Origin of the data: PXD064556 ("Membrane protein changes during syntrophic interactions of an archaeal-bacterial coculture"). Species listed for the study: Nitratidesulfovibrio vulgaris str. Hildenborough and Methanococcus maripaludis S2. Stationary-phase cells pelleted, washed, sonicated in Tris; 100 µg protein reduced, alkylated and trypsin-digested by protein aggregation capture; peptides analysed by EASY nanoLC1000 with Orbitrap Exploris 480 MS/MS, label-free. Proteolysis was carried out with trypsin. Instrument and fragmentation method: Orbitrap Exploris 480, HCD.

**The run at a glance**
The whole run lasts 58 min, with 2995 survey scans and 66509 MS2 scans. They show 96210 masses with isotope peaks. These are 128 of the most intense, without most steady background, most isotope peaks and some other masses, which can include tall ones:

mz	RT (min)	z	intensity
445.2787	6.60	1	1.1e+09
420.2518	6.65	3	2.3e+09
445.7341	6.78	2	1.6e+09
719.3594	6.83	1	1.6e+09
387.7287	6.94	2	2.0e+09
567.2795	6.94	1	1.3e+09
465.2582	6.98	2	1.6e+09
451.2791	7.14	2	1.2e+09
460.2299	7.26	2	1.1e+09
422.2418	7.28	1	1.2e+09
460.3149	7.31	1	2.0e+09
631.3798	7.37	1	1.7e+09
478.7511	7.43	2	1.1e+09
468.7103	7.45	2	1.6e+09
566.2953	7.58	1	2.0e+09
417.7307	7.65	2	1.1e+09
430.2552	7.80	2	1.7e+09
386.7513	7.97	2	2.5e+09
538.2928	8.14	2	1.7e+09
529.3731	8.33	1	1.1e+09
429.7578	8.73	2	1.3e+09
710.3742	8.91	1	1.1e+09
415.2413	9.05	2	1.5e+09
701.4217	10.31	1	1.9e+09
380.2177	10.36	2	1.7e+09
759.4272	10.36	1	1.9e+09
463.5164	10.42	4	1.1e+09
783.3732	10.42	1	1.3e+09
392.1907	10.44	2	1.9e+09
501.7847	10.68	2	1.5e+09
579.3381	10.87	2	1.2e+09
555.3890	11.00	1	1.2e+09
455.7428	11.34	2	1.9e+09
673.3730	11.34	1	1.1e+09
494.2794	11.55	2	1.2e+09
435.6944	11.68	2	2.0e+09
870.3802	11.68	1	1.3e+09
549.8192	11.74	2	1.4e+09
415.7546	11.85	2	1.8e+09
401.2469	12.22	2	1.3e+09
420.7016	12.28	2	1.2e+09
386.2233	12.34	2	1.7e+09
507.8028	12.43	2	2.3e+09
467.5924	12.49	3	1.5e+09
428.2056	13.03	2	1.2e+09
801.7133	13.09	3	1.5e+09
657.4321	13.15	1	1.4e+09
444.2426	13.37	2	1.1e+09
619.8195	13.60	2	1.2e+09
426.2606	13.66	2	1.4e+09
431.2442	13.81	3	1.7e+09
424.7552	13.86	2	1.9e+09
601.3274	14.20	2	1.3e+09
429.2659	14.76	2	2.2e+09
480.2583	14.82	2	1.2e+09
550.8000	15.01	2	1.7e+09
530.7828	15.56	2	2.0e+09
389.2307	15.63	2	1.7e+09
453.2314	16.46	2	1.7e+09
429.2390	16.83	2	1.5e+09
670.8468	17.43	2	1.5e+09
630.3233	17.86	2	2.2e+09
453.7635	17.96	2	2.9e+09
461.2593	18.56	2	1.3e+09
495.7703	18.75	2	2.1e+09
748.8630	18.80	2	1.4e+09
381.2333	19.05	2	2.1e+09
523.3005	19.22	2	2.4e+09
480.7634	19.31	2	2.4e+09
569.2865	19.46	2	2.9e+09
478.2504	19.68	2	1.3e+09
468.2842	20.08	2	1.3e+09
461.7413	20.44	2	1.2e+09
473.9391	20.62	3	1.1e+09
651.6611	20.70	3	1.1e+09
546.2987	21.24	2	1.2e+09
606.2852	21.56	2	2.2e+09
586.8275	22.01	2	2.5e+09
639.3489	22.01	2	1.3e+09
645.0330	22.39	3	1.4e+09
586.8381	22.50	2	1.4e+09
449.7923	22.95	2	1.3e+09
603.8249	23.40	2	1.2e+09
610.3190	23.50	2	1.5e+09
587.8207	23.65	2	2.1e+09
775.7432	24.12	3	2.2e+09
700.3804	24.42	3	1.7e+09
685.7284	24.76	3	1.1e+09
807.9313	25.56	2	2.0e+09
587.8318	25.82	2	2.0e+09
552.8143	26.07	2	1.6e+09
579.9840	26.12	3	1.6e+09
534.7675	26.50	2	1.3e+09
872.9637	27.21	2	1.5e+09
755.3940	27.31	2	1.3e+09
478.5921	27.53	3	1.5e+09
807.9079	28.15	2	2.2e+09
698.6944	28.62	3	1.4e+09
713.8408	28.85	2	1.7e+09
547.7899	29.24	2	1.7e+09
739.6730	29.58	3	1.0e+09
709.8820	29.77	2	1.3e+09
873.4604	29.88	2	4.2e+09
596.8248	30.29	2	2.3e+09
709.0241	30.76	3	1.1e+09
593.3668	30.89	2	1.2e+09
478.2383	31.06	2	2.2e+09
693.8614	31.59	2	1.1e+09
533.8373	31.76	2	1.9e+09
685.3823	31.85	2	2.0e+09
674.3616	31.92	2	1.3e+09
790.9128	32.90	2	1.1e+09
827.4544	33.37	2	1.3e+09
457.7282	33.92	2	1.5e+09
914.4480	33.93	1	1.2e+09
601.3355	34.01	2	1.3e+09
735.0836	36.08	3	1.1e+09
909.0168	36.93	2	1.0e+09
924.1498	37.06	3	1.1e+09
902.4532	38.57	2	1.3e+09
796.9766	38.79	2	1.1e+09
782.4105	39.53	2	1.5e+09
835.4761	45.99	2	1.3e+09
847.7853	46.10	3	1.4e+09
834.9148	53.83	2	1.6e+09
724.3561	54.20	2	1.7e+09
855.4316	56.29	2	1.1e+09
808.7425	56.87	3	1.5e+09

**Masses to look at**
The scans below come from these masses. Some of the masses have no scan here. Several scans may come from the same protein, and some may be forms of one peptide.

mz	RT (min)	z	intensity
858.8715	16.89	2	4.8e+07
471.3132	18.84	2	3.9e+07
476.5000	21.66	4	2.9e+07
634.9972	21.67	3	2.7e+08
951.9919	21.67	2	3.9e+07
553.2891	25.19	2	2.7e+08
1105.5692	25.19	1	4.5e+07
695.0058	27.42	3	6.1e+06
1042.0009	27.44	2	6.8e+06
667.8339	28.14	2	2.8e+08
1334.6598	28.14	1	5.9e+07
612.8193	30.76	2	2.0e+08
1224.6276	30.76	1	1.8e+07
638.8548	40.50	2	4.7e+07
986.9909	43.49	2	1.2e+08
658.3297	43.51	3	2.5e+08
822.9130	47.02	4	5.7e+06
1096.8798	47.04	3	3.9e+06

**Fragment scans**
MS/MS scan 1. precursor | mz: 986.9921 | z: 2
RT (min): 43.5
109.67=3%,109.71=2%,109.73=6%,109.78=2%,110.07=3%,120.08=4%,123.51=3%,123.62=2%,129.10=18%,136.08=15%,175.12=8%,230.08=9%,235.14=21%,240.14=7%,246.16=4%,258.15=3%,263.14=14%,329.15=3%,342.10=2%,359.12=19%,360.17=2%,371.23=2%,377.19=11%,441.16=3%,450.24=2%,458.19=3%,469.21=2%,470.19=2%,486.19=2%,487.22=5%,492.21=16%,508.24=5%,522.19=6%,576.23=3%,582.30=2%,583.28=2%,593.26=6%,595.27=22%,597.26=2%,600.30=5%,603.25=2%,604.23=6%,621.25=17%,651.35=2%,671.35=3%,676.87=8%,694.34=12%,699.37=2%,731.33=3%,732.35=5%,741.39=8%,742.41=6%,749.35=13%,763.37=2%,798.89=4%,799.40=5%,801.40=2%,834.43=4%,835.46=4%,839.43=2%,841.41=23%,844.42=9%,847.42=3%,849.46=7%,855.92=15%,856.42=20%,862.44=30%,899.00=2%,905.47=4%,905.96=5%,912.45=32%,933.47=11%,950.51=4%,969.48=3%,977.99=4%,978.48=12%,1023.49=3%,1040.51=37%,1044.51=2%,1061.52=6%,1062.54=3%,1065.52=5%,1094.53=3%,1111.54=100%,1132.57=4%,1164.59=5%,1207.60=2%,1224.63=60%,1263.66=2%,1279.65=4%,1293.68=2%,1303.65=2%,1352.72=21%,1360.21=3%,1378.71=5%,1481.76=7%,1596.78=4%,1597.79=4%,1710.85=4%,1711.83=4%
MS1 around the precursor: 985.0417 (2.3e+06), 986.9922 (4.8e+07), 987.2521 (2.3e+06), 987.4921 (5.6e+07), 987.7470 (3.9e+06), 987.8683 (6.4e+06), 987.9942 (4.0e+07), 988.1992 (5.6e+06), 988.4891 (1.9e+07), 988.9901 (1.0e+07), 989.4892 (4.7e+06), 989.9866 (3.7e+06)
Suggested sequence: YVNDEKIAQAFVSMMAR (0.99)
Protein: Oligopeptide/dipeptide ABC transporter, periplasmic oligopeptide/dipeptide-binding protein (DVU_0169, Q72FP4, Nitratidesulfovibrio vulgaris)
Fragment assignments: 175.12 y1 +R | 246.16 y2 +A | 508.24 y4 +MM | 595.27 y5 +S | 694.34 y6 +V | 841.41 y7 +F | 912.45 y8 +A | 1040.51 y9 +Q | 1111.54 y10 +A | 1224.63 y11 +I | 1352.72 y12 +K | 676.87 y12(2+) | 1481.76 y13 +E | 741.39 y13(2+) | 1710.85 y15 +ND | 855.92 y15(2+) | 263.14 b2 +YV | 492.21 b4 +ND | 621.25 b5 +E | 749.35 b6 +K | 862.44 b7 +I | 933.47 b8 +A | 1061.52 b9 +Q | 1132.57 b10 +A | 1279.65 b11 +F | 1378.71 b12 +V | 1596.78 b14 +SM | 798.89 b14(2+) | 360.17 y3-NH3 | 1207.60 y11-NH3 | 847.42 y15-NH3(2+) | 603.25 b5-H2O | 604.23 b5-NH3 | 731.33 b6-H2O | 844.42 b7-H2O | 1044.51 b9-NH3 | 235.14 a2 | 593.26 a5 | 977.99 p-H2O(2+) | 978.48 p-NH3(2+) | 230.08 internal ND | 240.14 internal EK-H2O | 258.15 internal EK | 329.15 internal VND | 359.12 internal NDE | 371.23 internal EKI | 458.19 internal VNDE | 487.22 internal NDEK | 120.08 imm(F) | 136.08 imm(Y) | 856.42 y15(2+) iso1 | 1597.79 b14 iso1
Apparently also in the isolation window: KLIAGELRDGTTVEVDVVDDALSFRIE (3+), giving 651.35 y5 | 1065.52 y9 | 1164.59 y10 | 1263.66 y11

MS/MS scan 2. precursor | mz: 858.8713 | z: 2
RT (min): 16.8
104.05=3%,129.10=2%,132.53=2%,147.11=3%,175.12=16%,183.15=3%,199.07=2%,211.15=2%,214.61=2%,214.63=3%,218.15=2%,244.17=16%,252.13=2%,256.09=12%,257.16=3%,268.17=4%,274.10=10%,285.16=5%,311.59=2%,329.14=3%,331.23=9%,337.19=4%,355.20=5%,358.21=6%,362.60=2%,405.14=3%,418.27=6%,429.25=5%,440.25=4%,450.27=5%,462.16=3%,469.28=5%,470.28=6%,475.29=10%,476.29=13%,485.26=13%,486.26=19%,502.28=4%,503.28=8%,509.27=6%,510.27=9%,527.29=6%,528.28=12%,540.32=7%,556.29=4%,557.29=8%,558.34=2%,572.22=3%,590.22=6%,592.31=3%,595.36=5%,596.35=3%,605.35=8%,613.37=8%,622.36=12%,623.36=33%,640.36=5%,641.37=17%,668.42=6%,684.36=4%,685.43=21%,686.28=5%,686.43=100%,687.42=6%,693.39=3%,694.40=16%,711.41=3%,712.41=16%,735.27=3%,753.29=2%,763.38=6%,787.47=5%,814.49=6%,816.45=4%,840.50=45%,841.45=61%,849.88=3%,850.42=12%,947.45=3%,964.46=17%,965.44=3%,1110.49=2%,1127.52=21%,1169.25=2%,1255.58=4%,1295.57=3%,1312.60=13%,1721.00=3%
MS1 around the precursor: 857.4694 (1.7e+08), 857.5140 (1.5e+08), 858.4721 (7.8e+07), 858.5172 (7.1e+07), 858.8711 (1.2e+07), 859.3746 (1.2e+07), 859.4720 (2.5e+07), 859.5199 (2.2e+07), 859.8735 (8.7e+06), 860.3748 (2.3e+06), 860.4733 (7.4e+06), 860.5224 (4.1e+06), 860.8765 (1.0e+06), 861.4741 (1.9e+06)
Suggested sequence: DTGMGQYNSGNYANPK (0.99)
Protein: Oligopeptide/dipeptide ABC transporter, periplasmic oligopeptide/dipeptide-binding protein (DVU_0169, Q72FP4, Nitratidesulfovibrio vulgaris)
Fragment assignments: 147.11 y1 +K | 244.17 y2 +P | 358.21 y3 +N | 429.25 y4 +A | 592.31 y5 +Y | 763.38 y7 +GN | 964.46 y9 +NS | 1127.52 y10 +Y | 1255.58 y11 +Q | 1312.60 y12 +G | 274.10 b3 +DTG | 405.14 b4 +M | 462.16 b5 +G | 590.22 b6 +Q | 753.29 b7 +Y | 129.10 y1-H2O | 1110.49 y10-NH3 | 1295.57 y12-NH3 | 199.07 b2-H2O | 256.09 b3-H2O | 572.22 b6-H2O | 735.27 b7-H2O | 849.88 p-H2O(2+) | 104.05 imm(M)

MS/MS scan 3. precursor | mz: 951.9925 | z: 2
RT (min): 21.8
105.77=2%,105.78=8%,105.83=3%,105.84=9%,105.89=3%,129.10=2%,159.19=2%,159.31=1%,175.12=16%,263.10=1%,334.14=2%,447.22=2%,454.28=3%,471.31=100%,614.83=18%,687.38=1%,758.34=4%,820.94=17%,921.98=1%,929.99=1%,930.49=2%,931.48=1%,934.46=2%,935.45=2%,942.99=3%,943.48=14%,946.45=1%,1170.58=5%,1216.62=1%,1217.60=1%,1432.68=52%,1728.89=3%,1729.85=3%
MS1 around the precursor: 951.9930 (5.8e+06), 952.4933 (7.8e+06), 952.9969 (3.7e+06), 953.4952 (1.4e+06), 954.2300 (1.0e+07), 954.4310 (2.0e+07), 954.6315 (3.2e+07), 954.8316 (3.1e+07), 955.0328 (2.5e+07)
Suggested sequence: FDALIDAANRETDPAKR (0.90)
Protein: Oligopeptide/dipeptide ABC transporter, periplasmic oligopeptide/dipeptide-binding protein (DVU_0169, Q72FP4, Nitratidesulfovibrio vulgaris)
Fragment assignments: 175.12 y1 +R | 471.31 y4 +PAK | 687.38 y6 +TD | 614.83 y11(2+) | 820.94 y15(2+) | 263.10 b2 +FD | 334.14 b3 +A | 447.22 b4 +L | 1432.68 b13 | 454.28 y4-NH3 | 942.99 p-H2O(2+) | 943.48 p-NH3(2+)

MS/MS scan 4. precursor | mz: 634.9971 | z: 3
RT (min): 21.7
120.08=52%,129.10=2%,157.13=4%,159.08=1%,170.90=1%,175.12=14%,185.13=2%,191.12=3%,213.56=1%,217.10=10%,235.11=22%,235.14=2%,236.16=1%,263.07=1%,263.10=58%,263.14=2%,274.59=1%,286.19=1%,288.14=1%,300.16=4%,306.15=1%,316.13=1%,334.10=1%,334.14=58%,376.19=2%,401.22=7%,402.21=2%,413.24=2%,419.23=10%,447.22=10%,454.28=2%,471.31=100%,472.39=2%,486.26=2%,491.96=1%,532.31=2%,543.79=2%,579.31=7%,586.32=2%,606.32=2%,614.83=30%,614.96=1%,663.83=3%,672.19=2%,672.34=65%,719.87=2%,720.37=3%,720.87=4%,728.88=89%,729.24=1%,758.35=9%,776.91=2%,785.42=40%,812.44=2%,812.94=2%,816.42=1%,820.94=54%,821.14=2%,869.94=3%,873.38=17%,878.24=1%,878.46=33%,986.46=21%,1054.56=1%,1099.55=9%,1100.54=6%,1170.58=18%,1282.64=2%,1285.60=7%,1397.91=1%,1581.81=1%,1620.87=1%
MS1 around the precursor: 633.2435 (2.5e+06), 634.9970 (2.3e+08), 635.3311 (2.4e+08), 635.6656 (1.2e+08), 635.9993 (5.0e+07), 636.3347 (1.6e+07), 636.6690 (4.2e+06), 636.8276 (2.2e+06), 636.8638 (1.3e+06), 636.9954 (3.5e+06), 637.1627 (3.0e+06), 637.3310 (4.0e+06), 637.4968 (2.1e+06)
The same neutral mass as scan 3, in a different charge state and at about the same time. Recurring here: that scan's b2, b3, b4, y1, y4, y11(2+) and y15(2+).
Suggested sequence: FDALIDAANRETDPAKR (0.99)
Protein: Oligopeptide/dipeptide ABC transporter, periplasmic oligopeptide/dipeptide-binding protein (DVU_0169, Q72FP4, Nitratidesulfovibrio vulgaris)
Fragment assignments: 175.12 y1 +R | 471.31 y4 +PAK | 236.16 y4(2+) | 543.79 y9(2+) | 579.31 y10(2+) +A | 614.83 y11(2+) +A | 672.34 y12(2+) +D | 728.88 y13(2+) +I | 785.42 y14(2+) +L | 820.94 y15(2+) +A | 878.46 y16(2+) +D | 263.10 b2 +FD | 334.14 b3 +A | 447.22 b4 +L | 286.19 y2-NH3 | 454.28 y4-NH3 | 606.32 y11-NH3(2+) | 663.83 y12-NH3(2+) | 720.37 y13-NH3(2+) | 776.91 y14-NH3(2+) | 869.94 y16-NH3(2+) | 316.13 b3-H2O | 235.11 a2 | 306.15 a3 | 419.23 a4 | 157.13 internal AL-CO | 185.13 internal AL | 300.16 internal DAL | 413.24 internal DALI | 120.08 imm(F) | 720.87 y13-NH3(2+) iso1

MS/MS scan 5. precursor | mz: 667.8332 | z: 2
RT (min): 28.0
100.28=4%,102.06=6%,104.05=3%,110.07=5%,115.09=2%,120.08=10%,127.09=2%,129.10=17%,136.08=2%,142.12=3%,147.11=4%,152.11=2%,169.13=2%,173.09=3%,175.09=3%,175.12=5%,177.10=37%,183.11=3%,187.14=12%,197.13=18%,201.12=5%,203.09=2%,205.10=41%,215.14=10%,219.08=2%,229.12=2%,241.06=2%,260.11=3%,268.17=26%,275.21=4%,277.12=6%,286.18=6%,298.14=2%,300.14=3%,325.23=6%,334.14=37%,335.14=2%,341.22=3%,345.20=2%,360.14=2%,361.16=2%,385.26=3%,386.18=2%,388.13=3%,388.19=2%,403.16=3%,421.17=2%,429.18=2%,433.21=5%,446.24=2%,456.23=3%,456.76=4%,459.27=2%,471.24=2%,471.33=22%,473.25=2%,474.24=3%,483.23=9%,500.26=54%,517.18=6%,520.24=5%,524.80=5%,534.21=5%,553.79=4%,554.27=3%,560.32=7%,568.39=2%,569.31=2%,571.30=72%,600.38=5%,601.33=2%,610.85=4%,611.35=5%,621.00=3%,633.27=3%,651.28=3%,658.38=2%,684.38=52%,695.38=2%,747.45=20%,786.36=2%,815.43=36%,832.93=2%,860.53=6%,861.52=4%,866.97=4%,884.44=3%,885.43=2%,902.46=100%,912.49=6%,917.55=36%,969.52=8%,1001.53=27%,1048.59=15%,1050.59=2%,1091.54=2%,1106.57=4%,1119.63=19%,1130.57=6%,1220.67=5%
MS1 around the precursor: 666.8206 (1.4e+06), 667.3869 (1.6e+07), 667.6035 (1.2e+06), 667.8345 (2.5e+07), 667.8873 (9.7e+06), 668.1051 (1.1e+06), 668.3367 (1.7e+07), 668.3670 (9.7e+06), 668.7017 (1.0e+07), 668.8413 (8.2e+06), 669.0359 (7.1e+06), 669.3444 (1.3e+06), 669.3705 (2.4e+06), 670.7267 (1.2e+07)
Suggested sequence: GFEVSMIAPNNR (0.99)
Protein: Oligopeptide/dipeptide ABC transporter, periplasmic oligopeptide/dipeptide-binding protein (DVU_0169, Q72FP4, Nitratidesulfovibrio vulgaris)
Fragment assignments: 175.12 y1 +R | 500.26 y4 +PNN | 571.30 y5 +A | 684.38 y6 +I | 815.43 y7 +M | 902.46 y8 +S | 1001.53 y9 +V | 1130.57 y10 +E | 205.10 b2 +GF | 334.14 b3 +E | 433.21 b4 +V | 520.24 b5 +S | 651.28 b6 +M | 386.18 y3-NH3 | 483.23 y4-NH3 | 554.27 y5-NH3 | 884.44 y8-H2O | 885.43 y8-NH3 | 633.27 b6-H2O | 177.10 a2 | 201.12 internal EV-CO | 219.08 internal SM | 229.12 internal EV | 277.12 internal FE | 102.06 imm(E) | 104.05 imm(M) | 120.08 imm(F)
Apparently also in the isolation window: LTAMGIFEPVKK (2+), giving 147.11 y1 | 215.14 b2 | 275.21 y2 | 286.18 b3 | 471.33 y4 | 474.24 b5 | 600.38 y5 | 747.45 y6 | 860.53 y7 | 917.55 y8 | 1048.59 y9 | 1119.63 y10 | 1220.67 y11

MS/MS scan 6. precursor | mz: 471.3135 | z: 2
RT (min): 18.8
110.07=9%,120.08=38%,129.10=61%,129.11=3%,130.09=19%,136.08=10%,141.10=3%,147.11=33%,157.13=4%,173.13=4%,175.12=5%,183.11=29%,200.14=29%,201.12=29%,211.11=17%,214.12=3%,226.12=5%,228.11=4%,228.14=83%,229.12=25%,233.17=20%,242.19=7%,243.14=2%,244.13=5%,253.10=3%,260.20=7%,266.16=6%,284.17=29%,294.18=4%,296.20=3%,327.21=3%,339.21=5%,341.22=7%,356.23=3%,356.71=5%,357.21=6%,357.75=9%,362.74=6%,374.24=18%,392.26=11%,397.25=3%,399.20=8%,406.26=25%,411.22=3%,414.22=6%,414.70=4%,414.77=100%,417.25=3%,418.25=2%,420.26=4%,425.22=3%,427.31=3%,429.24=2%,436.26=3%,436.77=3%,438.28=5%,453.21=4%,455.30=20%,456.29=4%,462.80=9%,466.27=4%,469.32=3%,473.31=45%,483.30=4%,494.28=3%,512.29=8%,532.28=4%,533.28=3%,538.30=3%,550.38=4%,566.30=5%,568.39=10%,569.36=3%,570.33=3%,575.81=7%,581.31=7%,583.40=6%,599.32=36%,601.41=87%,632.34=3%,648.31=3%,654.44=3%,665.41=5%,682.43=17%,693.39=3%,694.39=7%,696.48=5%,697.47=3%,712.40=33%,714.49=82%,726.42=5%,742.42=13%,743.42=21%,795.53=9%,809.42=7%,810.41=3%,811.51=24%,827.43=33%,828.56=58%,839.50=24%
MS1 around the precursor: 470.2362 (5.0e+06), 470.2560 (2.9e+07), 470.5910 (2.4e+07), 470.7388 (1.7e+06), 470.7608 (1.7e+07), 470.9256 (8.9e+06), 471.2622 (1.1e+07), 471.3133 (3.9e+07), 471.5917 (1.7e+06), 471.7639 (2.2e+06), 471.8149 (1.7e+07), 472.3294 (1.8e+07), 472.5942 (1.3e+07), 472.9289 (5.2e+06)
Suggested sequence: INIKVNLK (0.99)
Protein: Oligopeptide/dipeptide ABC transporter, periplasmic oligopeptide/dipeptide-binding protein (DVU_0169, Q72FP4, Nitratidesulfovibrio vulgaris)
Fragment assignments: 147.11 y1 +K | 260.20 y2 +L | 374.24 y3 +N | 473.31 y4 +V | 601.41 y5 +K | 714.49 y6 +I | 357.75 y6(2+) | 414.77 y7(2+) +N | 228.14 b2 +IN | 341.22 b3 +I | 469.32 b4 +K | 568.39 b5 +V | 682.43 b6 +N | 129.10 y1-H2O | 130.09 y1-NH3 | 242.19 y2-H2O | 356.23 y3-H2O | 357.21 y3-NH3 | 455.30 y4-H2O | 697.47 y6-NH3 | 811.51 y7-NH3 | 406.26 y7-NH3(2+) | 211.11 b2-NH3 | 550.38 b5-H2O | 665.41 b6-NH3 | 200.14 a2 | 462.80 p-NH3(2+) | 214.12 internal VN
Apparently also in the isolation window: LDLSLDHK (2+), giving 229.12 b2 | 284.17 y2 | 399.20 y3 | 429.24 b4 | 512.29 y4 | 599.32 y5 | 712.40 y6 | 827.43 y7

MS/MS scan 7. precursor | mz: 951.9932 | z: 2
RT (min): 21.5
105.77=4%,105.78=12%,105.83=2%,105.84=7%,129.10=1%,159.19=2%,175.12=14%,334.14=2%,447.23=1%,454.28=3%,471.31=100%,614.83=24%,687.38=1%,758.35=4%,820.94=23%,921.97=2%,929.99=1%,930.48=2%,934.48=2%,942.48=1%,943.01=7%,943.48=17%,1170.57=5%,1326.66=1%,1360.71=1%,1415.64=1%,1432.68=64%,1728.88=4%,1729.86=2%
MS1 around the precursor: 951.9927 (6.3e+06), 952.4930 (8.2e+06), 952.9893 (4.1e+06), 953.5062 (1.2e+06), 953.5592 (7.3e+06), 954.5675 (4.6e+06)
The same precursor as scan 3 and at about the same time. The peaks in common include that scan's b4, b13, y1, y4, y6, y11(2+) and y15(2+).
Suggested sequence: FDALIDAANRETDPAKR (0.90)
Protein: Oligopeptide/dipeptide ABC transporter, periplasmic oligopeptide/dipeptide-binding protein (DVU_0169, Q72FP4, Nitratidesulfovibrio vulgaris)
Fragment assignments: 175.12 y1 +R | 471.31 y4 +PAK | 687.38 y6 +TD | 614.83 y11(2+) | 820.94 y15(2+) | 447.23 b4 | 1432.68 b13 | 454.28 y4-NH3 | 1326.66 y12-NH3 | 1415.64 b13-NH3 | 943.48 p-NH3(2+)

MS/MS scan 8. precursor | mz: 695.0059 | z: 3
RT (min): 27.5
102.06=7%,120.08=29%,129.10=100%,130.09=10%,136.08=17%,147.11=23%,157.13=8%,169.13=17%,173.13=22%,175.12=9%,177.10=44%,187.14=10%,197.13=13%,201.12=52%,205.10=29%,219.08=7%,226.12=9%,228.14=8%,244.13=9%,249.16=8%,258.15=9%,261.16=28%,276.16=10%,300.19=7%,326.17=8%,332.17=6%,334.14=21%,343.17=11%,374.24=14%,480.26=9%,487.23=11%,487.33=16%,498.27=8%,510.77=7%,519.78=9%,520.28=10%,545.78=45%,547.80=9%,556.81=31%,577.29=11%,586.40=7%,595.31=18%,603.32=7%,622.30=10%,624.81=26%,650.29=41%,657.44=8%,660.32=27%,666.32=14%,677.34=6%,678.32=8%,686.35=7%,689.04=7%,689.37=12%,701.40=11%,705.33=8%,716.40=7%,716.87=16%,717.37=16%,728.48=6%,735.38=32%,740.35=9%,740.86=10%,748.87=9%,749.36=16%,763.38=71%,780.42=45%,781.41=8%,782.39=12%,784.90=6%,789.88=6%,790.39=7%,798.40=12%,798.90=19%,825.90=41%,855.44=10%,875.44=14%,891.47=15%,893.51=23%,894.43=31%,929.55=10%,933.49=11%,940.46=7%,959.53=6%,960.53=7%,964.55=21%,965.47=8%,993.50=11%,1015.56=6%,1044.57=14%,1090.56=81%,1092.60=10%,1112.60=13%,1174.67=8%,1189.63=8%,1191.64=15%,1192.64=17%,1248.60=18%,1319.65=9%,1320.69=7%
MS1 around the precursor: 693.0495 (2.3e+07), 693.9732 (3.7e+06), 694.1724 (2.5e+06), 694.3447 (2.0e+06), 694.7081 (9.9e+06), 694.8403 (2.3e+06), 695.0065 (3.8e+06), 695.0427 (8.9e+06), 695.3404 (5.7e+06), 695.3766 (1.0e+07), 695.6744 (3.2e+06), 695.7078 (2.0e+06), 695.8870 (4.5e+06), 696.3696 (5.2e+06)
Compared with scan 5, this peptide measures about 748.34 Da heavier. Shared peaks include that scan's b2 and b3. Shifted by that mass: scan 5's y4 to 1248.60 (y10 here), y5 to 1319.65 (y11 here).
Suggested sequence: GFEVSMIAPNNRYVNDEK (0.99)
Protein: Oligopeptide/dipeptide ABC transporter, periplasmic oligopeptide/dipeptide-binding protein (DVU_0169, Q72FP4, Nitratidesulfovibrio vulgaris)
Fragment assignments: 147.11 y1 +K | 276.16 y2 +E | 1248.60 y10 | 624.81 y10(2+) | 1319.65 y11 +A | 660.32 y11(2+) | 716.87 y12(2+) +I | 782.39 y13(2+) +M | 825.90 y14(2+) +S | 875.44 y15(2+) +V | 205.10 b2 +GF | 334.14 b3 +E | 740.35 b13(2+) | 129.10 y1-H2O | 130.09 y1-NH3 | 258.15 y2-H2O | 177.10 a2 | 332.17 internal SMI | 102.06 imm(E) | 120.08 imm(F) | 136.08 imm(Y) | 717.37 y12(2+) iso1 | 740.86 b13(2+) iso1
Apparently also in the isolation window: RADGSYIKFDSNAAVLLNK (3+), giving 261.16 y2 | 343.17 b3 | 374.24 y3 | 487.23 b5 | 487.33 y4 | 586.40 y5 | 650.29 b6 | 657.44 y6 | 763.38 b7 | 891.47 b8 | 929.55 y9 | 1044.57 y10 | 1191.64 y11

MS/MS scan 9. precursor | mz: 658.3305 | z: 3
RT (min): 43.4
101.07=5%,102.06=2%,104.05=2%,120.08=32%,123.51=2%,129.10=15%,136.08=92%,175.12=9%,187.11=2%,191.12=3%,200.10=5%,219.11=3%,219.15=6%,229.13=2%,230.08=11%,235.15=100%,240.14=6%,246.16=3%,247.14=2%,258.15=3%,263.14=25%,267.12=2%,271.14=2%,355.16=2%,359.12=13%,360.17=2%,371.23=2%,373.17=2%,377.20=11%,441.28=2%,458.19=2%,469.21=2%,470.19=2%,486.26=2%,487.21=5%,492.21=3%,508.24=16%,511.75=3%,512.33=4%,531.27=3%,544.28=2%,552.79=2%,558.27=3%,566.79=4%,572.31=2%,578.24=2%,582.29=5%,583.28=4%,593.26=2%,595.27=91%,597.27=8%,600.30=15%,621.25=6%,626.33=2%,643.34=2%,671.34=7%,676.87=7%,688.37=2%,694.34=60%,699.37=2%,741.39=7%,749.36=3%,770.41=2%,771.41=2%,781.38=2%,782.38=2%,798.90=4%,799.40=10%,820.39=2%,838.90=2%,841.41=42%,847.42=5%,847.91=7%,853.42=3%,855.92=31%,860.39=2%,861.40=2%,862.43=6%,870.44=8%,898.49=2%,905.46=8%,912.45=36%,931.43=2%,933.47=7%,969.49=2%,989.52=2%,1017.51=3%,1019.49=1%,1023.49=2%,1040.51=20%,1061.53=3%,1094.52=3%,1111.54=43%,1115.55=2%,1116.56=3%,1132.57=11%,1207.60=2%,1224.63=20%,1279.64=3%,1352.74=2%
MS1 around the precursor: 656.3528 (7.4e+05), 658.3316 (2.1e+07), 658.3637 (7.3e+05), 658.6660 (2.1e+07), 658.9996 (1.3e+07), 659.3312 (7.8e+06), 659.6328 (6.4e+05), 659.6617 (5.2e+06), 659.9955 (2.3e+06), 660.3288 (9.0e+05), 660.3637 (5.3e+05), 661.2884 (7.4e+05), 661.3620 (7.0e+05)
The same neutral mass as scan 1, in a different charge state and at about the same time. The peaks in common include that scan's y7, y8, y9, y10, y11, y12(2+), y13(2+) and y15(2+).
Suggested sequence: YVNDEKIAQAFVSMMAR (0.99)
Protein: Oligopeptide/dipeptide ABC transporter, periplasmic oligopeptide/dipeptide-binding protein (DVU_0169, Q72FP4, Nitratidesulfovibrio vulgaris)
Fragment assignments: 175.12 y1 +R | 246.16 y2 +A | 377.20 y3 +M | 508.24 y4 +M | 595.27 y5 +S | 694.34 y6 +V | 841.41 y7 +F | 912.45 y8 +A | 1040.51 y9 +Q | 1111.54 y10 +A | 1224.63 y11 +I | 676.87 y12(2+) +K | 741.39 y13(2+) +E | 855.92 y15(2+) +ND | 905.46 y16(2+) +V | 263.14 b2 +YV | 492.21 b4 +ND | 621.25 b5 +E | 749.36 b6 +K | 862.43 b7 +I | 933.47 b8 +A | 1061.53 b9 +Q | 531.27 b9(2+) | 1132.57 b10 +A | 566.79 b10(2+) | 1279.64 b11 +F | 798.90 b14(2+) +VSM | 229.13 y2-NH3 | 360.17 y3-NH3 | 578.24 y5-NH3 | 1023.49 y9-NH3 | 511.75 y9-H2O(2+) | 1094.52 y10-NH3 | 1207.60 y11-NH3 | 847.42 y15-NH3(2+) | 1115.55 b10-NH3 | 558.27 b10-NH3(2+) | 235.15 a2 | 593.26 a5 | 187.11 internal VS | 191.12 internal AF-CO | 200.10 internal AQ | 219.11 internal AF | 219.15 internal FV-CO | 230.08 internal ND | 240.14 internal EK-H2O | 247.14 internal FV | 258.15 internal EK | 271.14 internal AQA | 355.16 internal DEK-H2O | 359.12 internal NDE | 371.23 internal EKI | 373.17 internal DEK | 441.28 internal KIAQ | 486.26 internal DEKI | 487.21 internal NDEK | 101.07 imm(Q) | 102.06 imm(E) | 104.05 imm(M) | 120.08 imm(F) | 136.08 imm(Y) | 847.91 y15-NH3(2+) iso1

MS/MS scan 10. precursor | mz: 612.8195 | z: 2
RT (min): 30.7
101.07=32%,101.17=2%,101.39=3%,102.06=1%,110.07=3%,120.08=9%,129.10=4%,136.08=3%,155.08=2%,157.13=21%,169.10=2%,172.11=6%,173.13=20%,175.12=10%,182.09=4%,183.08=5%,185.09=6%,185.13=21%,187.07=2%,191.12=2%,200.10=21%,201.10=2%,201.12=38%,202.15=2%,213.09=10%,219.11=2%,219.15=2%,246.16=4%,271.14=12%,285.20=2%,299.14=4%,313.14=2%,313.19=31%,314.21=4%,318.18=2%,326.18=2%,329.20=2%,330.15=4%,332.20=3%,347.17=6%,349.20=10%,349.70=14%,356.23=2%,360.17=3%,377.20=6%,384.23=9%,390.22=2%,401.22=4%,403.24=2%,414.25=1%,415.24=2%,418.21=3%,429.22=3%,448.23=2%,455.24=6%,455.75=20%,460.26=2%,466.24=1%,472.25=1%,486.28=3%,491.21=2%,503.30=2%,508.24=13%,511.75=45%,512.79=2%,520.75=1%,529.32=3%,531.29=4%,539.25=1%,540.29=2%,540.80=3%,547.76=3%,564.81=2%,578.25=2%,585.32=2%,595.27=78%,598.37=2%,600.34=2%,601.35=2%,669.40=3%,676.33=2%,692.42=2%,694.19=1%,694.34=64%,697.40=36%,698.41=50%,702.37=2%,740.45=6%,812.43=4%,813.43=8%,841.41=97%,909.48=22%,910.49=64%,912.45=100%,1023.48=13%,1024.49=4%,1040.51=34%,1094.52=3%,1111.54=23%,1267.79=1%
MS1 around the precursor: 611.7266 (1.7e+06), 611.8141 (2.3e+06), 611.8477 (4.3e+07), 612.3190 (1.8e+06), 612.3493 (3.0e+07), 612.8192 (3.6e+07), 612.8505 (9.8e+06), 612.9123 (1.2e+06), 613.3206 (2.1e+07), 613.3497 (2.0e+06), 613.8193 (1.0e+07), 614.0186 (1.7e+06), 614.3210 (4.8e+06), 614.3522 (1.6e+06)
Relative to scan 1, this peptide measures about 748.35 Da lighter. Recurring here: that scan's y2, y4, y5, y6, y7, y8, y9 and y10. Shifted by that mass: scan 1's b8 to 185.13 (b2 here), b10 to 384.23 (b4 here), b11 to 531.29 (b5 here).
Suggested sequence: IAQAFVSMMAR (0.99)
Protein: Oligopeptide/dipeptide ABC transporter, periplasmic oligopeptide/dipeptide-binding protein (DVU_0169, Q72FP4, Nitratidesulfovibrio vulgaris)
Fragment assignments: 175.12 y1 +R | 246.16 y2 +A | 377.20 y3 +M | 508.24 y4 +M | 595.27 y5 +S | 694.34 y6 +V | 841.41 y7 +F | 912.45 y8 +A | 1040.51 y9 +Q | 520.75 y9(2+) | 1111.54 y10 +A | 185.13 b2 +IA | 313.19 b3 +Q | 384.23 b4 +A | 531.29 b5 +F | 360.17 y3-NH3 | 491.21 y4-NH3 | 578.25 y5-NH3 | 676.33 y6-H2O | 1023.48 y9-NH3 | 511.75 y9-H2O(2+) | 1094.52 y10-NH3 | 547.76 y10-NH3(2+) | 157.13 a2 | 285.20 a3 | 356.23 a4 | 503.30 a5 | 172.11 internal AQ-CO | 191.12 internal AF-CO | 200.10 internal AQ | 219.11 internal AF | 271.14 internal AQA | 318.18 internal AFV | 347.17 internal QAF | 418.21 internal AQAF | 101.07 imm(Q) | 120.08 imm(F)
Apparently also in the isolation window: SLLPDPASLGPR (2+), giving 201.12 b2 | 314.21 b3 | 529.32 y5 | 697.40 y7 | 812.43 y8 | 909.48 y9

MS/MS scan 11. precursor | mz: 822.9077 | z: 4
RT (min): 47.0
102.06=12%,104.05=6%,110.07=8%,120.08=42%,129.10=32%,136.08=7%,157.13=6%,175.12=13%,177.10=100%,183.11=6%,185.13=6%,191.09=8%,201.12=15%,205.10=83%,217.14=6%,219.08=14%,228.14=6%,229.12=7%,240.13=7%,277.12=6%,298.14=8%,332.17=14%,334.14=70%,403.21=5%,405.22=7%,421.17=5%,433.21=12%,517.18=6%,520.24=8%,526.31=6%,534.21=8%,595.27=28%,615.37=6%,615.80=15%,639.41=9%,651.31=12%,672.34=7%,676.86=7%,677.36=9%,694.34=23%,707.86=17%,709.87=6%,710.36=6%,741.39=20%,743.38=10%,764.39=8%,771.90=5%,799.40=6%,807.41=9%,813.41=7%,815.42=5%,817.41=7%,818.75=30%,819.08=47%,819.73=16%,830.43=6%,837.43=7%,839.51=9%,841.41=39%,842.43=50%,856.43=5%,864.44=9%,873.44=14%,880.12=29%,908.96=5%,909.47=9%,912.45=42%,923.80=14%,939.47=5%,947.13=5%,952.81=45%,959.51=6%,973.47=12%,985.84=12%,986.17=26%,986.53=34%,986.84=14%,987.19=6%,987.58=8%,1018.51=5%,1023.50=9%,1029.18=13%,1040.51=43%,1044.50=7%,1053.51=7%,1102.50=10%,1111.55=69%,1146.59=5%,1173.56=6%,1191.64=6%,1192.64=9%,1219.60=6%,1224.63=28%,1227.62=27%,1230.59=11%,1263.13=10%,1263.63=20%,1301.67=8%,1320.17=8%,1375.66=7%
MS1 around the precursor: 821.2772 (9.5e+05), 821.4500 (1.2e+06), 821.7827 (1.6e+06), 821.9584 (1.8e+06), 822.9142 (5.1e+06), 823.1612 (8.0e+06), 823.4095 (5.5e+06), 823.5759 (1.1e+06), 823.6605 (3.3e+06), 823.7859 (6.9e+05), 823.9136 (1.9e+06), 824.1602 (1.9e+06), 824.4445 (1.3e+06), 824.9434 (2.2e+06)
Relative to scan 8, the neutral mass is about 1205.61 Da heavier. Recurring here: that scan's b2 and b3. Shifted by that mass, divided by the ion's charge: that scan's y10(2+) to 1227.62 (y21(2+) here), y11(2+) to 1263.13 (y22(2+) here).
Suggested sequence: GFEVSMIAPNNRYVNDEKIAQAFVSMMAR (0.99)
Protein: Oligopeptide/dipeptide ABC transporter, periplasmic oligopeptide/dipeptide-binding protein (DVU_0169, Q72FP4, Nitratidesulfovibrio vulgaris)
Fragment assignments: 175.12 y1 +R | 595.27 y5 | 298.14 y5(2+) | 694.34 y6 +V | 841.41 y7 +F | 912.45 y8 +A | 1040.51 y9 +Q | 1111.55 y10 +A | 1224.63 y11 +I | 676.86 y12(2+) +K | 741.39 y13(2+) +E | 710.36 y18(3+) | 1227.62 y21(2+) +PNN | 818.75 y21(3+) | 1263.13 y22(2+) +A | 842.43 y22(3+) | 880.12 y23(3+) +I | 923.80 y24(3+) +M | 952.81 y25(3+) +S | 985.84 y26(3+) +V | 205.10 b2 +GF | 334.14 b3 +E | 433.21 b4 +V | 520.24 b5 +S | 177.10 a2 | 405.22 a4 | 157.13 internal IA-CO | 185.13 internal IA | 191.09 internal SM-CO | 201.12 internal EV-CO | 219.08 internal SM | 229.12 internal EV | 277.12 internal FE | 332.17 internal SMI | 403.21 internal SMIA | 102.06 imm(E) | 104.05 imm(M) | 120.08 imm(F) | 136.08 imm(Y) | 677.36 y12(2+) iso1 | 1263.63 y22(2+) iso1

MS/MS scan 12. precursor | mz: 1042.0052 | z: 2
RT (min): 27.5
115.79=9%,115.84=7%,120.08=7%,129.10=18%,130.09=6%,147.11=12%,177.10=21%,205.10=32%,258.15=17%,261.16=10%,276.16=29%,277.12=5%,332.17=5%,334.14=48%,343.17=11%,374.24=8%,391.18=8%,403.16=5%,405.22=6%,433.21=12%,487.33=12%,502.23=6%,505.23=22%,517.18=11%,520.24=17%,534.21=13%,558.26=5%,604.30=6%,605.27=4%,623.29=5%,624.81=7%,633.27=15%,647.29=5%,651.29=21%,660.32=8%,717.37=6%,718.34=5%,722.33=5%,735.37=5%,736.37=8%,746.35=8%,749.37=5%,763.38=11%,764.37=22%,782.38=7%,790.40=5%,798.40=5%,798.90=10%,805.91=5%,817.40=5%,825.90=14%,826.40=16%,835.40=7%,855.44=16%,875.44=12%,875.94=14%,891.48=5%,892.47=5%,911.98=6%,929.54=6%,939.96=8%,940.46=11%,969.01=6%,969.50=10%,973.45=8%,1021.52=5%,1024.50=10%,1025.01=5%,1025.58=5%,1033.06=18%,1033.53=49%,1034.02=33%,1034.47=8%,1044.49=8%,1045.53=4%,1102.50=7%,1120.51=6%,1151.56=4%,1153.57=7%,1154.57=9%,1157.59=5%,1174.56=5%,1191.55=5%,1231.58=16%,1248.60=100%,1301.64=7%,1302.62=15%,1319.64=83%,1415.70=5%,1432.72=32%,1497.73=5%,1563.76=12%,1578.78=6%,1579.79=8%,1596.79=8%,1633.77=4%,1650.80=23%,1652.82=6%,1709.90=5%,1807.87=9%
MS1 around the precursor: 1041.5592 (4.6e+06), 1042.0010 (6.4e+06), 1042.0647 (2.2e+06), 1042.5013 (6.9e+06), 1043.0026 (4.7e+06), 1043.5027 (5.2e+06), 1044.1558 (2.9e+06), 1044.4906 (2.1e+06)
The same neutral mass as scan 8, at another charge and at about the same time. The peaks in common include that scan's y2, y10, y10(2+), y11, y11(2+), y13(2+), y14(2+) and y15(2+).
Suggested sequence: GFEVSMIAPNNRYVNDEK (0.99)
Protein: Oligopeptide/dipeptide ABC transporter, periplasmic oligopeptide/dipeptide-binding protein (DVU_0169, Q72FP4, Nitratidesulfovibrio vulgaris)
Fragment assignments: 147.11 y1 +K | 276.16 y2 +E | 391.18 y3 +D | 505.23 y4 +N | 604.30 y5 +V | 1151.56 y9 | 1248.60 y10 +P | 624.81 y10(2+) | 1319.64 y11 +A | 660.32 y11(2+) | 1432.72 y12 +I | 1563.76 y13 +M | 782.38 y13(2+) | 1650.80 y14 +S | 825.90 y14(2+) | 875.44 y15(2+) +V | 939.96 y16(2+) +E | 205.10 b2 +GF | 334.14 b3 +E | 433.21 b4 +V | 520.24 b5 +S | 651.29 b6 +M | 764.37 b7 +I | 835.40 b8 +A | 1578.78 b14 | 1807.87 b16 +ND | 129.10 y1-H2O | 130.09 y1-NH3 | 258.15 y2-H2O | 1231.58 y10-NH3 | 1301.64 y11-H2O | 1302.62 y11-NH3 | 1415.70 y12-NH3 | 1633.77 y14-NH3 | 502.23 b5-H2O | 633.27 b6-H2O | 746.35 b7-H2O | 817.40 b8-H2O | 177.10 a2 | 405.22 a4 | 623.29 a6 | 277.12 internal FE | 332.17 internal SMI | 120.08 imm(F) | 826.40 y14(2+) iso1 | 875.94 y15(2+) iso1 | 940.46 y16(2+) iso1 | 1579.79 b14 iso1
Apparently also in the isolation window: RADGSYIKFDSNAAVLLNK (2+), giving 261.16 y2 | 343.17 b3 | 374.24 y3 | 487.33 y4 | 763.38 b7 | 929.54 y9 | 1153.57 b10

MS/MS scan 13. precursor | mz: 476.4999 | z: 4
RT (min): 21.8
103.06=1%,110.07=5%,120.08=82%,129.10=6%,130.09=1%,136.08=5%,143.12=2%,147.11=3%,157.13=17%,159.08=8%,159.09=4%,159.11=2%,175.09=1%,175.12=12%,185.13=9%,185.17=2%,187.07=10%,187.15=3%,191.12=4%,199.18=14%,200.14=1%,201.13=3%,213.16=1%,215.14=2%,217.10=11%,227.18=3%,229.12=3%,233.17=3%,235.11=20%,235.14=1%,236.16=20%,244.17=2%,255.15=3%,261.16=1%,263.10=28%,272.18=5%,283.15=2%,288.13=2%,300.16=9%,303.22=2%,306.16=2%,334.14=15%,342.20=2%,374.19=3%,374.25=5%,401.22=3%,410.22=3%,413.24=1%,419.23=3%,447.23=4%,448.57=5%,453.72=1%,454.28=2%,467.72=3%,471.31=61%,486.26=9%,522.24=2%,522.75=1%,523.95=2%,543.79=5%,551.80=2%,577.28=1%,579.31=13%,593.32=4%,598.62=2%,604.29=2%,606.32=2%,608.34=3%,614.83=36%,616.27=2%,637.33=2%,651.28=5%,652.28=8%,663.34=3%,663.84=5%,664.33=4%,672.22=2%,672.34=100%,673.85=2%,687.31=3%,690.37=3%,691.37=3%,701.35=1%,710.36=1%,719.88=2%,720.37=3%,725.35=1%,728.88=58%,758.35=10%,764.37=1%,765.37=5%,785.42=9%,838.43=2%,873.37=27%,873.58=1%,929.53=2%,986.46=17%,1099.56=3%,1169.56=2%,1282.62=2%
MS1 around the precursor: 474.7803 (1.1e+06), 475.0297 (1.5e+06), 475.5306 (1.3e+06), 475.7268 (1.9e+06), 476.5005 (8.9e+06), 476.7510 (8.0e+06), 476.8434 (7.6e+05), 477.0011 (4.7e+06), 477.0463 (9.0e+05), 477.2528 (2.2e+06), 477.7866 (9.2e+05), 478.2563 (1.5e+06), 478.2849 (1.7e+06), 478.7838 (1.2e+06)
The same neutral mass as scan 3, at another charge and at about the same time. Shared peaks include that scan's b2, b3, b4, y1, y4 and y11(2+).
Suggested sequence: FDALIDAANRETDPAKR (0.99)
Protein: Oligopeptide/dipeptide ABC transporter, periplasmic oligopeptide/dipeptide-binding protein (DVU_0169, Q72FP4, Nitratidesulfovibrio vulgaris)
Fragment assignments: 175.12 y1 +R | 303.22 y2 +K | 374.25 y3 +A | 471.31 y4 +P | 236.16 y4(2+) | 543.79 y9(2+) | 579.31 y10(2+) +A | 614.83 y11(2+) +A | 410.22 y11(3+) | 672.34 y12(2+) +D | 448.57 y12(3+) | 728.88 y13(2+) +I | 486.26 y13(3+) | 785.42 y14(2+) +L | 523.95 y14(3+) | 263.10 b2 +FD | 334.14 b3 +A | 447.23 b4 +L | 765.37 b14(2+) | 454.28 y4-NH3 | 606.32 y11-NH3(2+) | 663.34 y12-H2O(2+) | 719.88 y13-H2O(2+) | 720.37 y13-NH3(2+) | 235.11 a2 | 419.23 a4 | 157.13 internal AL-CO | 159.08 internal DA-CO | 185.13 internal AL | 187.07 internal DA | 199.18 internal LI-CO | 200.14 internal AK | 201.13 internal ID-CO | 227.18 internal LI | 229.12 internal ID | 300.16 internal DAL | 413.24 internal DALI | 120.08 imm(F) | 663.84 y12-H2O(2+) iso1

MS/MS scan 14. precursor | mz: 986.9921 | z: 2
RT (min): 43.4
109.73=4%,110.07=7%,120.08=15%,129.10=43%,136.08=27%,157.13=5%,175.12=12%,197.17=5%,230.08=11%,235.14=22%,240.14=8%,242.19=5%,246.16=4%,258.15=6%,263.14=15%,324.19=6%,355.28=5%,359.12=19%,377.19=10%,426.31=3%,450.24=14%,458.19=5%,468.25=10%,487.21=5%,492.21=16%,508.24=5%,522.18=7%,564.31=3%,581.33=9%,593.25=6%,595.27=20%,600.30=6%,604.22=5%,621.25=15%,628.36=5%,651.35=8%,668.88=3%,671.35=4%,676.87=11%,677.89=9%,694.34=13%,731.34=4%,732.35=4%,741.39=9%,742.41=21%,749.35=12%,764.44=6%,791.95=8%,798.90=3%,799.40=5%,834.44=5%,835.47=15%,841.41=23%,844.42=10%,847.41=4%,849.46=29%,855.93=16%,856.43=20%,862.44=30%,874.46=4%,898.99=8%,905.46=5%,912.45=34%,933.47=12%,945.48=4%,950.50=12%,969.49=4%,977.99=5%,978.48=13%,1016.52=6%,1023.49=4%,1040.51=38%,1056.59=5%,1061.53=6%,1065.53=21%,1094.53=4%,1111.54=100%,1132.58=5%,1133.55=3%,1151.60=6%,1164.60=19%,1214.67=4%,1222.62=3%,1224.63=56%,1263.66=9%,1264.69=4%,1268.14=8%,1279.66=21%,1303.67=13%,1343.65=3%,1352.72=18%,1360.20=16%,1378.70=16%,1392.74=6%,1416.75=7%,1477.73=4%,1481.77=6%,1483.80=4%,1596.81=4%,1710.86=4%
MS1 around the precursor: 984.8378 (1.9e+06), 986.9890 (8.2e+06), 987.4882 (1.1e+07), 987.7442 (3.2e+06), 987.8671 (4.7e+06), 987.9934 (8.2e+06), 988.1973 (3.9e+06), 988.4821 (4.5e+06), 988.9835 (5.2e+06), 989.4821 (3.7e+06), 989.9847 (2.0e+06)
Same precursor as scan 1 and at about the same time. The peaks in common include scan 1's y9, y10, y11, y12, y12(2+), y13, y13(2+) and y15(2+).
Suggested sequence: YVNDEKIAQAFVSMMAR (0.99)
Protein: Oligopeptide/dipeptide ABC transporter, periplasmic oligopeptide/dipeptide-binding protein (DVU_0169, Q72FP4, Nitratidesulfovibrio vulgaris)
Fragment assignments: 175.12 y1 +R | 246.16 y2 +A | 508.24 y4 +MM | 595.27 y5 +S | 694.34 y6 +V | 841.41 y7 +F | 912.45 y8 +A | 1040.51 y9 +Q | 1111.54 y10 +A | 1224.63 y11 +I | 1352.72 y12 +K | 676.87 y12(2+) | 1481.77 y13 +E | 741.39 y13(2+) | 855.93 y15(2+) +ND | 905.46 y16(2+) +V | 263.14 b2 +YV | 377.19 b3 +N | 492.21 b4 +D | 621.25 b5 +E | 749.35 b6 +K | 862.44 b7 +I | 933.47 b8 +A | 1061.53 b9 +Q | 1132.58 b10 +A | 1378.70 b12 +FV | 798.90 b14(2+) +SM | 1023.49 y9-NH3 | 1094.53 y10-NH3 | 847.41 y15-NH3(2+) | 604.22 b5-NH3 | 731.34 b6-H2O | 844.42 b7-H2O | 235.14 a2 | 834.44 a7 | 977.99 p-H2O(2+) | 978.48 p-NH3(2+) | 230.08 internal ND | 240.14 internal EK-H2O | 258.15 internal EK | 359.12 internal NDE | 458.19 internal VNDE | 120.08 imm(F) | 136.08 imm(Y) | 799.40 b14(2+) iso1 | 856.43 y15(2+) iso1
Apparently also in the isolation window: KLIAGELRDGTTVEVDVVDDALSFRIE (3+), giving 242.19 b2 | 355.28 b3 | 426.31 b4 | 564.31 y4 | 651.35 y5 | 835.47 y7 | 950.50 y8 | 1065.53 y9 | 1164.60 y10 | 1263.66 y11

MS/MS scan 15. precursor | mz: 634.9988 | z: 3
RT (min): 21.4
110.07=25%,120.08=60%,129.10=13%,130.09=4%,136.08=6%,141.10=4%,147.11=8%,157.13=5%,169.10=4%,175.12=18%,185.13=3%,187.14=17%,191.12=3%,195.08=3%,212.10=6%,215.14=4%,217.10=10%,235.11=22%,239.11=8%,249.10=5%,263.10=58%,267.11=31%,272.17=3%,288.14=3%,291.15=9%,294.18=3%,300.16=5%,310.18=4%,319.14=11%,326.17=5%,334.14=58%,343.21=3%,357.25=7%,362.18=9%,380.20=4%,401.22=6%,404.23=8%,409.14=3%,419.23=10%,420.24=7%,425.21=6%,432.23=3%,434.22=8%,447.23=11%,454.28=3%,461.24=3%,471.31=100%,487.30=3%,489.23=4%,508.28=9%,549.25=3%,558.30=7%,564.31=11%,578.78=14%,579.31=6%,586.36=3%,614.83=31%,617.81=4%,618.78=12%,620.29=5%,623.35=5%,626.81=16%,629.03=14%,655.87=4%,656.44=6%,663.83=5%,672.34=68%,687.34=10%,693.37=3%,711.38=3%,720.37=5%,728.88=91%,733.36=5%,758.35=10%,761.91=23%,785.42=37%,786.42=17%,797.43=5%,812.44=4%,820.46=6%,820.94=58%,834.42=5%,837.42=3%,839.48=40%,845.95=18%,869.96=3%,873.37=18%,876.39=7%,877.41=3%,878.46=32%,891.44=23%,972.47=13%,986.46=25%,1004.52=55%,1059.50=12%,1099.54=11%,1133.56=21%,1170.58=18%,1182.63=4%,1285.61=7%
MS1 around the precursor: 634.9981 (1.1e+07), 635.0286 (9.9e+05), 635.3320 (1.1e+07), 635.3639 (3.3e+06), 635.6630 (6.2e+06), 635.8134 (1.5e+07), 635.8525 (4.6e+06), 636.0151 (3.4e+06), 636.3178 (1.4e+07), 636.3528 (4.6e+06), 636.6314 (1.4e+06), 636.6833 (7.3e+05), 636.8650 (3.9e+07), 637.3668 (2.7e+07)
The same neutral mass as scan 7, at another charge and at about the same time. Shared peaks include scan 7's b4, y1, y4, y11(2+) and y15(2+).
Suggested sequence: FDALIDAANRETDPAKR (0.99)
Protein: Oligopeptide/dipeptide ABC transporter, periplasmic oligopeptide/dipeptide-binding protein (DVU_0169, Q72FP4, Nitratidesulfovibrio vulgaris)
Fragment assignments: 175.12 y1 +R | 471.31 y4 +PAK | 579.31 y10(2+) | 614.83 y11(2+) +A | 672.34 y12(2+) +D | 728.88 y13(2+) +I | 785.42 y14(2+) +L | 820.94 y15(2+) +A | 878.46 y16(2+) +D | 263.10 b2 +FD | 334.14 b3 +A | 447.23 b4 +L | 454.28 y4-NH3 | 663.83 y12-NH3(2+) | 720.37 y13-NH3(2+) | 812.44 y15-NH3(2+) | 235.11 a2 | 419.23 a4 | 141.10 internal PA-CO | 157.13 internal AL-CO | 169.10 internal PA | 185.13 internal AL | 300.16 internal DAL | 120.08 imm(F)
Apparently also in the isolation window: NPSGEVEYTFK (2+), giving 147.11 y1 | 212.10 b2 | 294.18 y2 | 558.30 y4 | 687.34 y5 | 972.47 y8 | 1059.50 y9

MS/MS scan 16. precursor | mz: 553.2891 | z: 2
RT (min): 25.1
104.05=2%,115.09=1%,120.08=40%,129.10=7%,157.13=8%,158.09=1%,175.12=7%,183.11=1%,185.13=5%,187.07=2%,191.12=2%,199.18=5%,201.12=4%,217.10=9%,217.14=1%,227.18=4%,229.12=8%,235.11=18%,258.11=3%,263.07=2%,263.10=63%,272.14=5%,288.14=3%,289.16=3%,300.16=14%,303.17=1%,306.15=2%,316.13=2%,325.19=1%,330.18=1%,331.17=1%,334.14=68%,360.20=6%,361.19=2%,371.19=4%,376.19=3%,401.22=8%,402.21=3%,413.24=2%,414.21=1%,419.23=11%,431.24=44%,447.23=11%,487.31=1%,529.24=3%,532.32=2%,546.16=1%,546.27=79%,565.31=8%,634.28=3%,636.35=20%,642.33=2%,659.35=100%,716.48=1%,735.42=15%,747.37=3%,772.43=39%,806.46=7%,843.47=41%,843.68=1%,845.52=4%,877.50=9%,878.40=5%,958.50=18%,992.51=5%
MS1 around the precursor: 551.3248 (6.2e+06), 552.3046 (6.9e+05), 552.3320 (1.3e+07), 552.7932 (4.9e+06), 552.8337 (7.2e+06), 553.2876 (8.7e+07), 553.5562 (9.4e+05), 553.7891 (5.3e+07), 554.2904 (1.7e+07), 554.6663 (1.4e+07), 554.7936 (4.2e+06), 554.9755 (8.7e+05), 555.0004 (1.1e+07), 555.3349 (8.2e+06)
Compared with scan 4, the neutral mass is about 797.41 Da lighter. The peaks in common include that scan's b2, b3, b4 and y1. Shifted by that mass, divided by the ion's charge: that scan's y13(2+) to 330.18 (y6(2+) here).
Suggested sequence: FDALIDAANR (0.99)
Protein: Oligopeptide/dipeptide ABC transporter, periplasmic oligopeptide/dipeptide-binding protein (DVU_0169, Q72FP4, Nitratidesulfovibrio vulgaris)
Fragment assignments: 175.12 y1 +R | 289.16 y2 +N | 360.20 y3 +A | 431.24 y4 +A | 546.27 y5 +D | 659.35 y6 +I | 330.18 y6(2+) | 772.43 y7 +L | 843.47 y8 +A | 958.50 y9 +D | 263.10 b2 +FD | 334.14 b3 +A | 447.23 b4 +L | 158.09 y1-NH3 | 272.14 y2-NH3 | 414.21 y4-NH3 | 529.24 y5-NH3 | 642.33 y6-NH3 | 316.13 b3-H2O | 235.11 a2 | 306.15 a3 | 419.23 a4 | 157.13 internal AL-CO | 185.13 internal AL | 187.07 internal DA | 199.18 internal LI-CO | 201.12 internal ID-CO | 227.18 internal LI | 229.12 internal ID | 258.11 internal DAA | 300.16 internal DAL | 371.19 internal IDAA | 413.24 internal DALI | 120.08 imm(F)

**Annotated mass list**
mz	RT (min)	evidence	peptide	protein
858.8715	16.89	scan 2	DTGMGQYNSGNYANPK	Oligopeptide/dipeptide ABC transporter, periplasmic oligopeptide/dipeptide-binding protein (Q72FP4)
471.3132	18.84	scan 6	INIKVNLK	Oligopeptide/dipeptide ABC transporter, periplasmic oligopeptide/dipeptide-binding protein (Q72FP4)
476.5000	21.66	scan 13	FDALIDAANRETDPAKR	Oligopeptide/dipeptide ABC transporter, periplasmic oligopeptide/dipeptide-binding protein (Q72FP4)
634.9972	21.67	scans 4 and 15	FDALIDAANRETDPAKR	Oligopeptide/dipeptide ABC transporter, periplasmic oligopeptide/dipeptide-binding protein (Q72FP4)
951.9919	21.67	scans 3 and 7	FDALIDAANRETDPAKR	Oligopeptide/dipeptide ABC transporter, periplasmic oligopeptide/dipeptide-binding protein (Q72FP4)
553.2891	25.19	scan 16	FDALIDAANR	Oligopeptide/dipeptide ABC transporter, periplasmic oligopeptide/dipeptide-binding protein (Q72FP4)
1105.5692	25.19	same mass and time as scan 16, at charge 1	FDALIDAANR	Oligopeptide/dipeptide ABC transporter, periplasmic oligopeptide/dipeptide-binding protein (Q72FP4)
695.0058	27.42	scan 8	GFEVSMIAPNNRYVNDEK	Oligopeptide/dipeptide ABC transporter, periplasmic oligopeptide/dipeptide-binding protein (Q72FP4)
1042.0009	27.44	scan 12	GFEVSMIAPNNRYVNDEK	Oligopeptide/dipeptide ABC transporter, periplasmic oligopeptide/dipeptide-binding protein (Q72FP4)
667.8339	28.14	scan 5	GFEVSMIAPNNR	Oligopeptide/dipeptide ABC transporter, periplasmic oligopeptide/dipeptide-binding protein (Q72FP4)
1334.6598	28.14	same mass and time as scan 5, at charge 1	GFEVSMIAPNNR	Oligopeptide/dipeptide ABC transporter, periplasmic oligopeptide/dipeptide-binding protein (Q72FP4)
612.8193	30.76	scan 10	IAQAFVSMMAR	Oligopeptide/dipeptide ABC transporter, periplasmic oligopeptide/dipeptide-binding protein (Q72FP4)
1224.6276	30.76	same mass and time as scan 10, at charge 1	IAQAFVSMMAR	Oligopeptide/dipeptide ABC transporter, periplasmic oligopeptide/dipeptide-binding protein (Q72FP4)
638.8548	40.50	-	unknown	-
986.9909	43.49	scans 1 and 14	YVNDEKIAQAFVSMMAR	Oligopeptide/dipeptide ABC transporter, periplasmic oligopeptide/dipeptide-binding protein (Q72FP4)
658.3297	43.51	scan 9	YVNDEKIAQAFVSMMAR	Oligopeptide/dipeptide ABC transporter, periplasmic oligopeptide/dipeptide-binding protein (Q72FP4)
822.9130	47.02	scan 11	GFEVSMIAPNNRYVNDEKIAQAFVSMMAR	Oligopeptide/dipeptide ABC transporter, periplasmic oligopeptide/dipeptide-binding protein (Q72FP4)
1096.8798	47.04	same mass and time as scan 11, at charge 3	GFEVSMIAPNNRYVNDEKIAQAFVSMMAR	Oligopeptide/dipeptide ABC transporter, periplasmic oligopeptide/dipeptide-binding protein (Q72FP4)

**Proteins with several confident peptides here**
- Scans 1, 2, 3, 4, 5, 6, 7, 8, 9, 10, 11, 12, 13, 14, 15 and 16: 9 peptides of Oligopeptide/dipeptide ABC transporter, periplasmic oligopeptide/dipeptide-binding protein (DVU_0169, Q72FP4, Nitratidesulfovibrio vulgaris). These scans cover residues 354-390 and 434-466 of its 520 residues.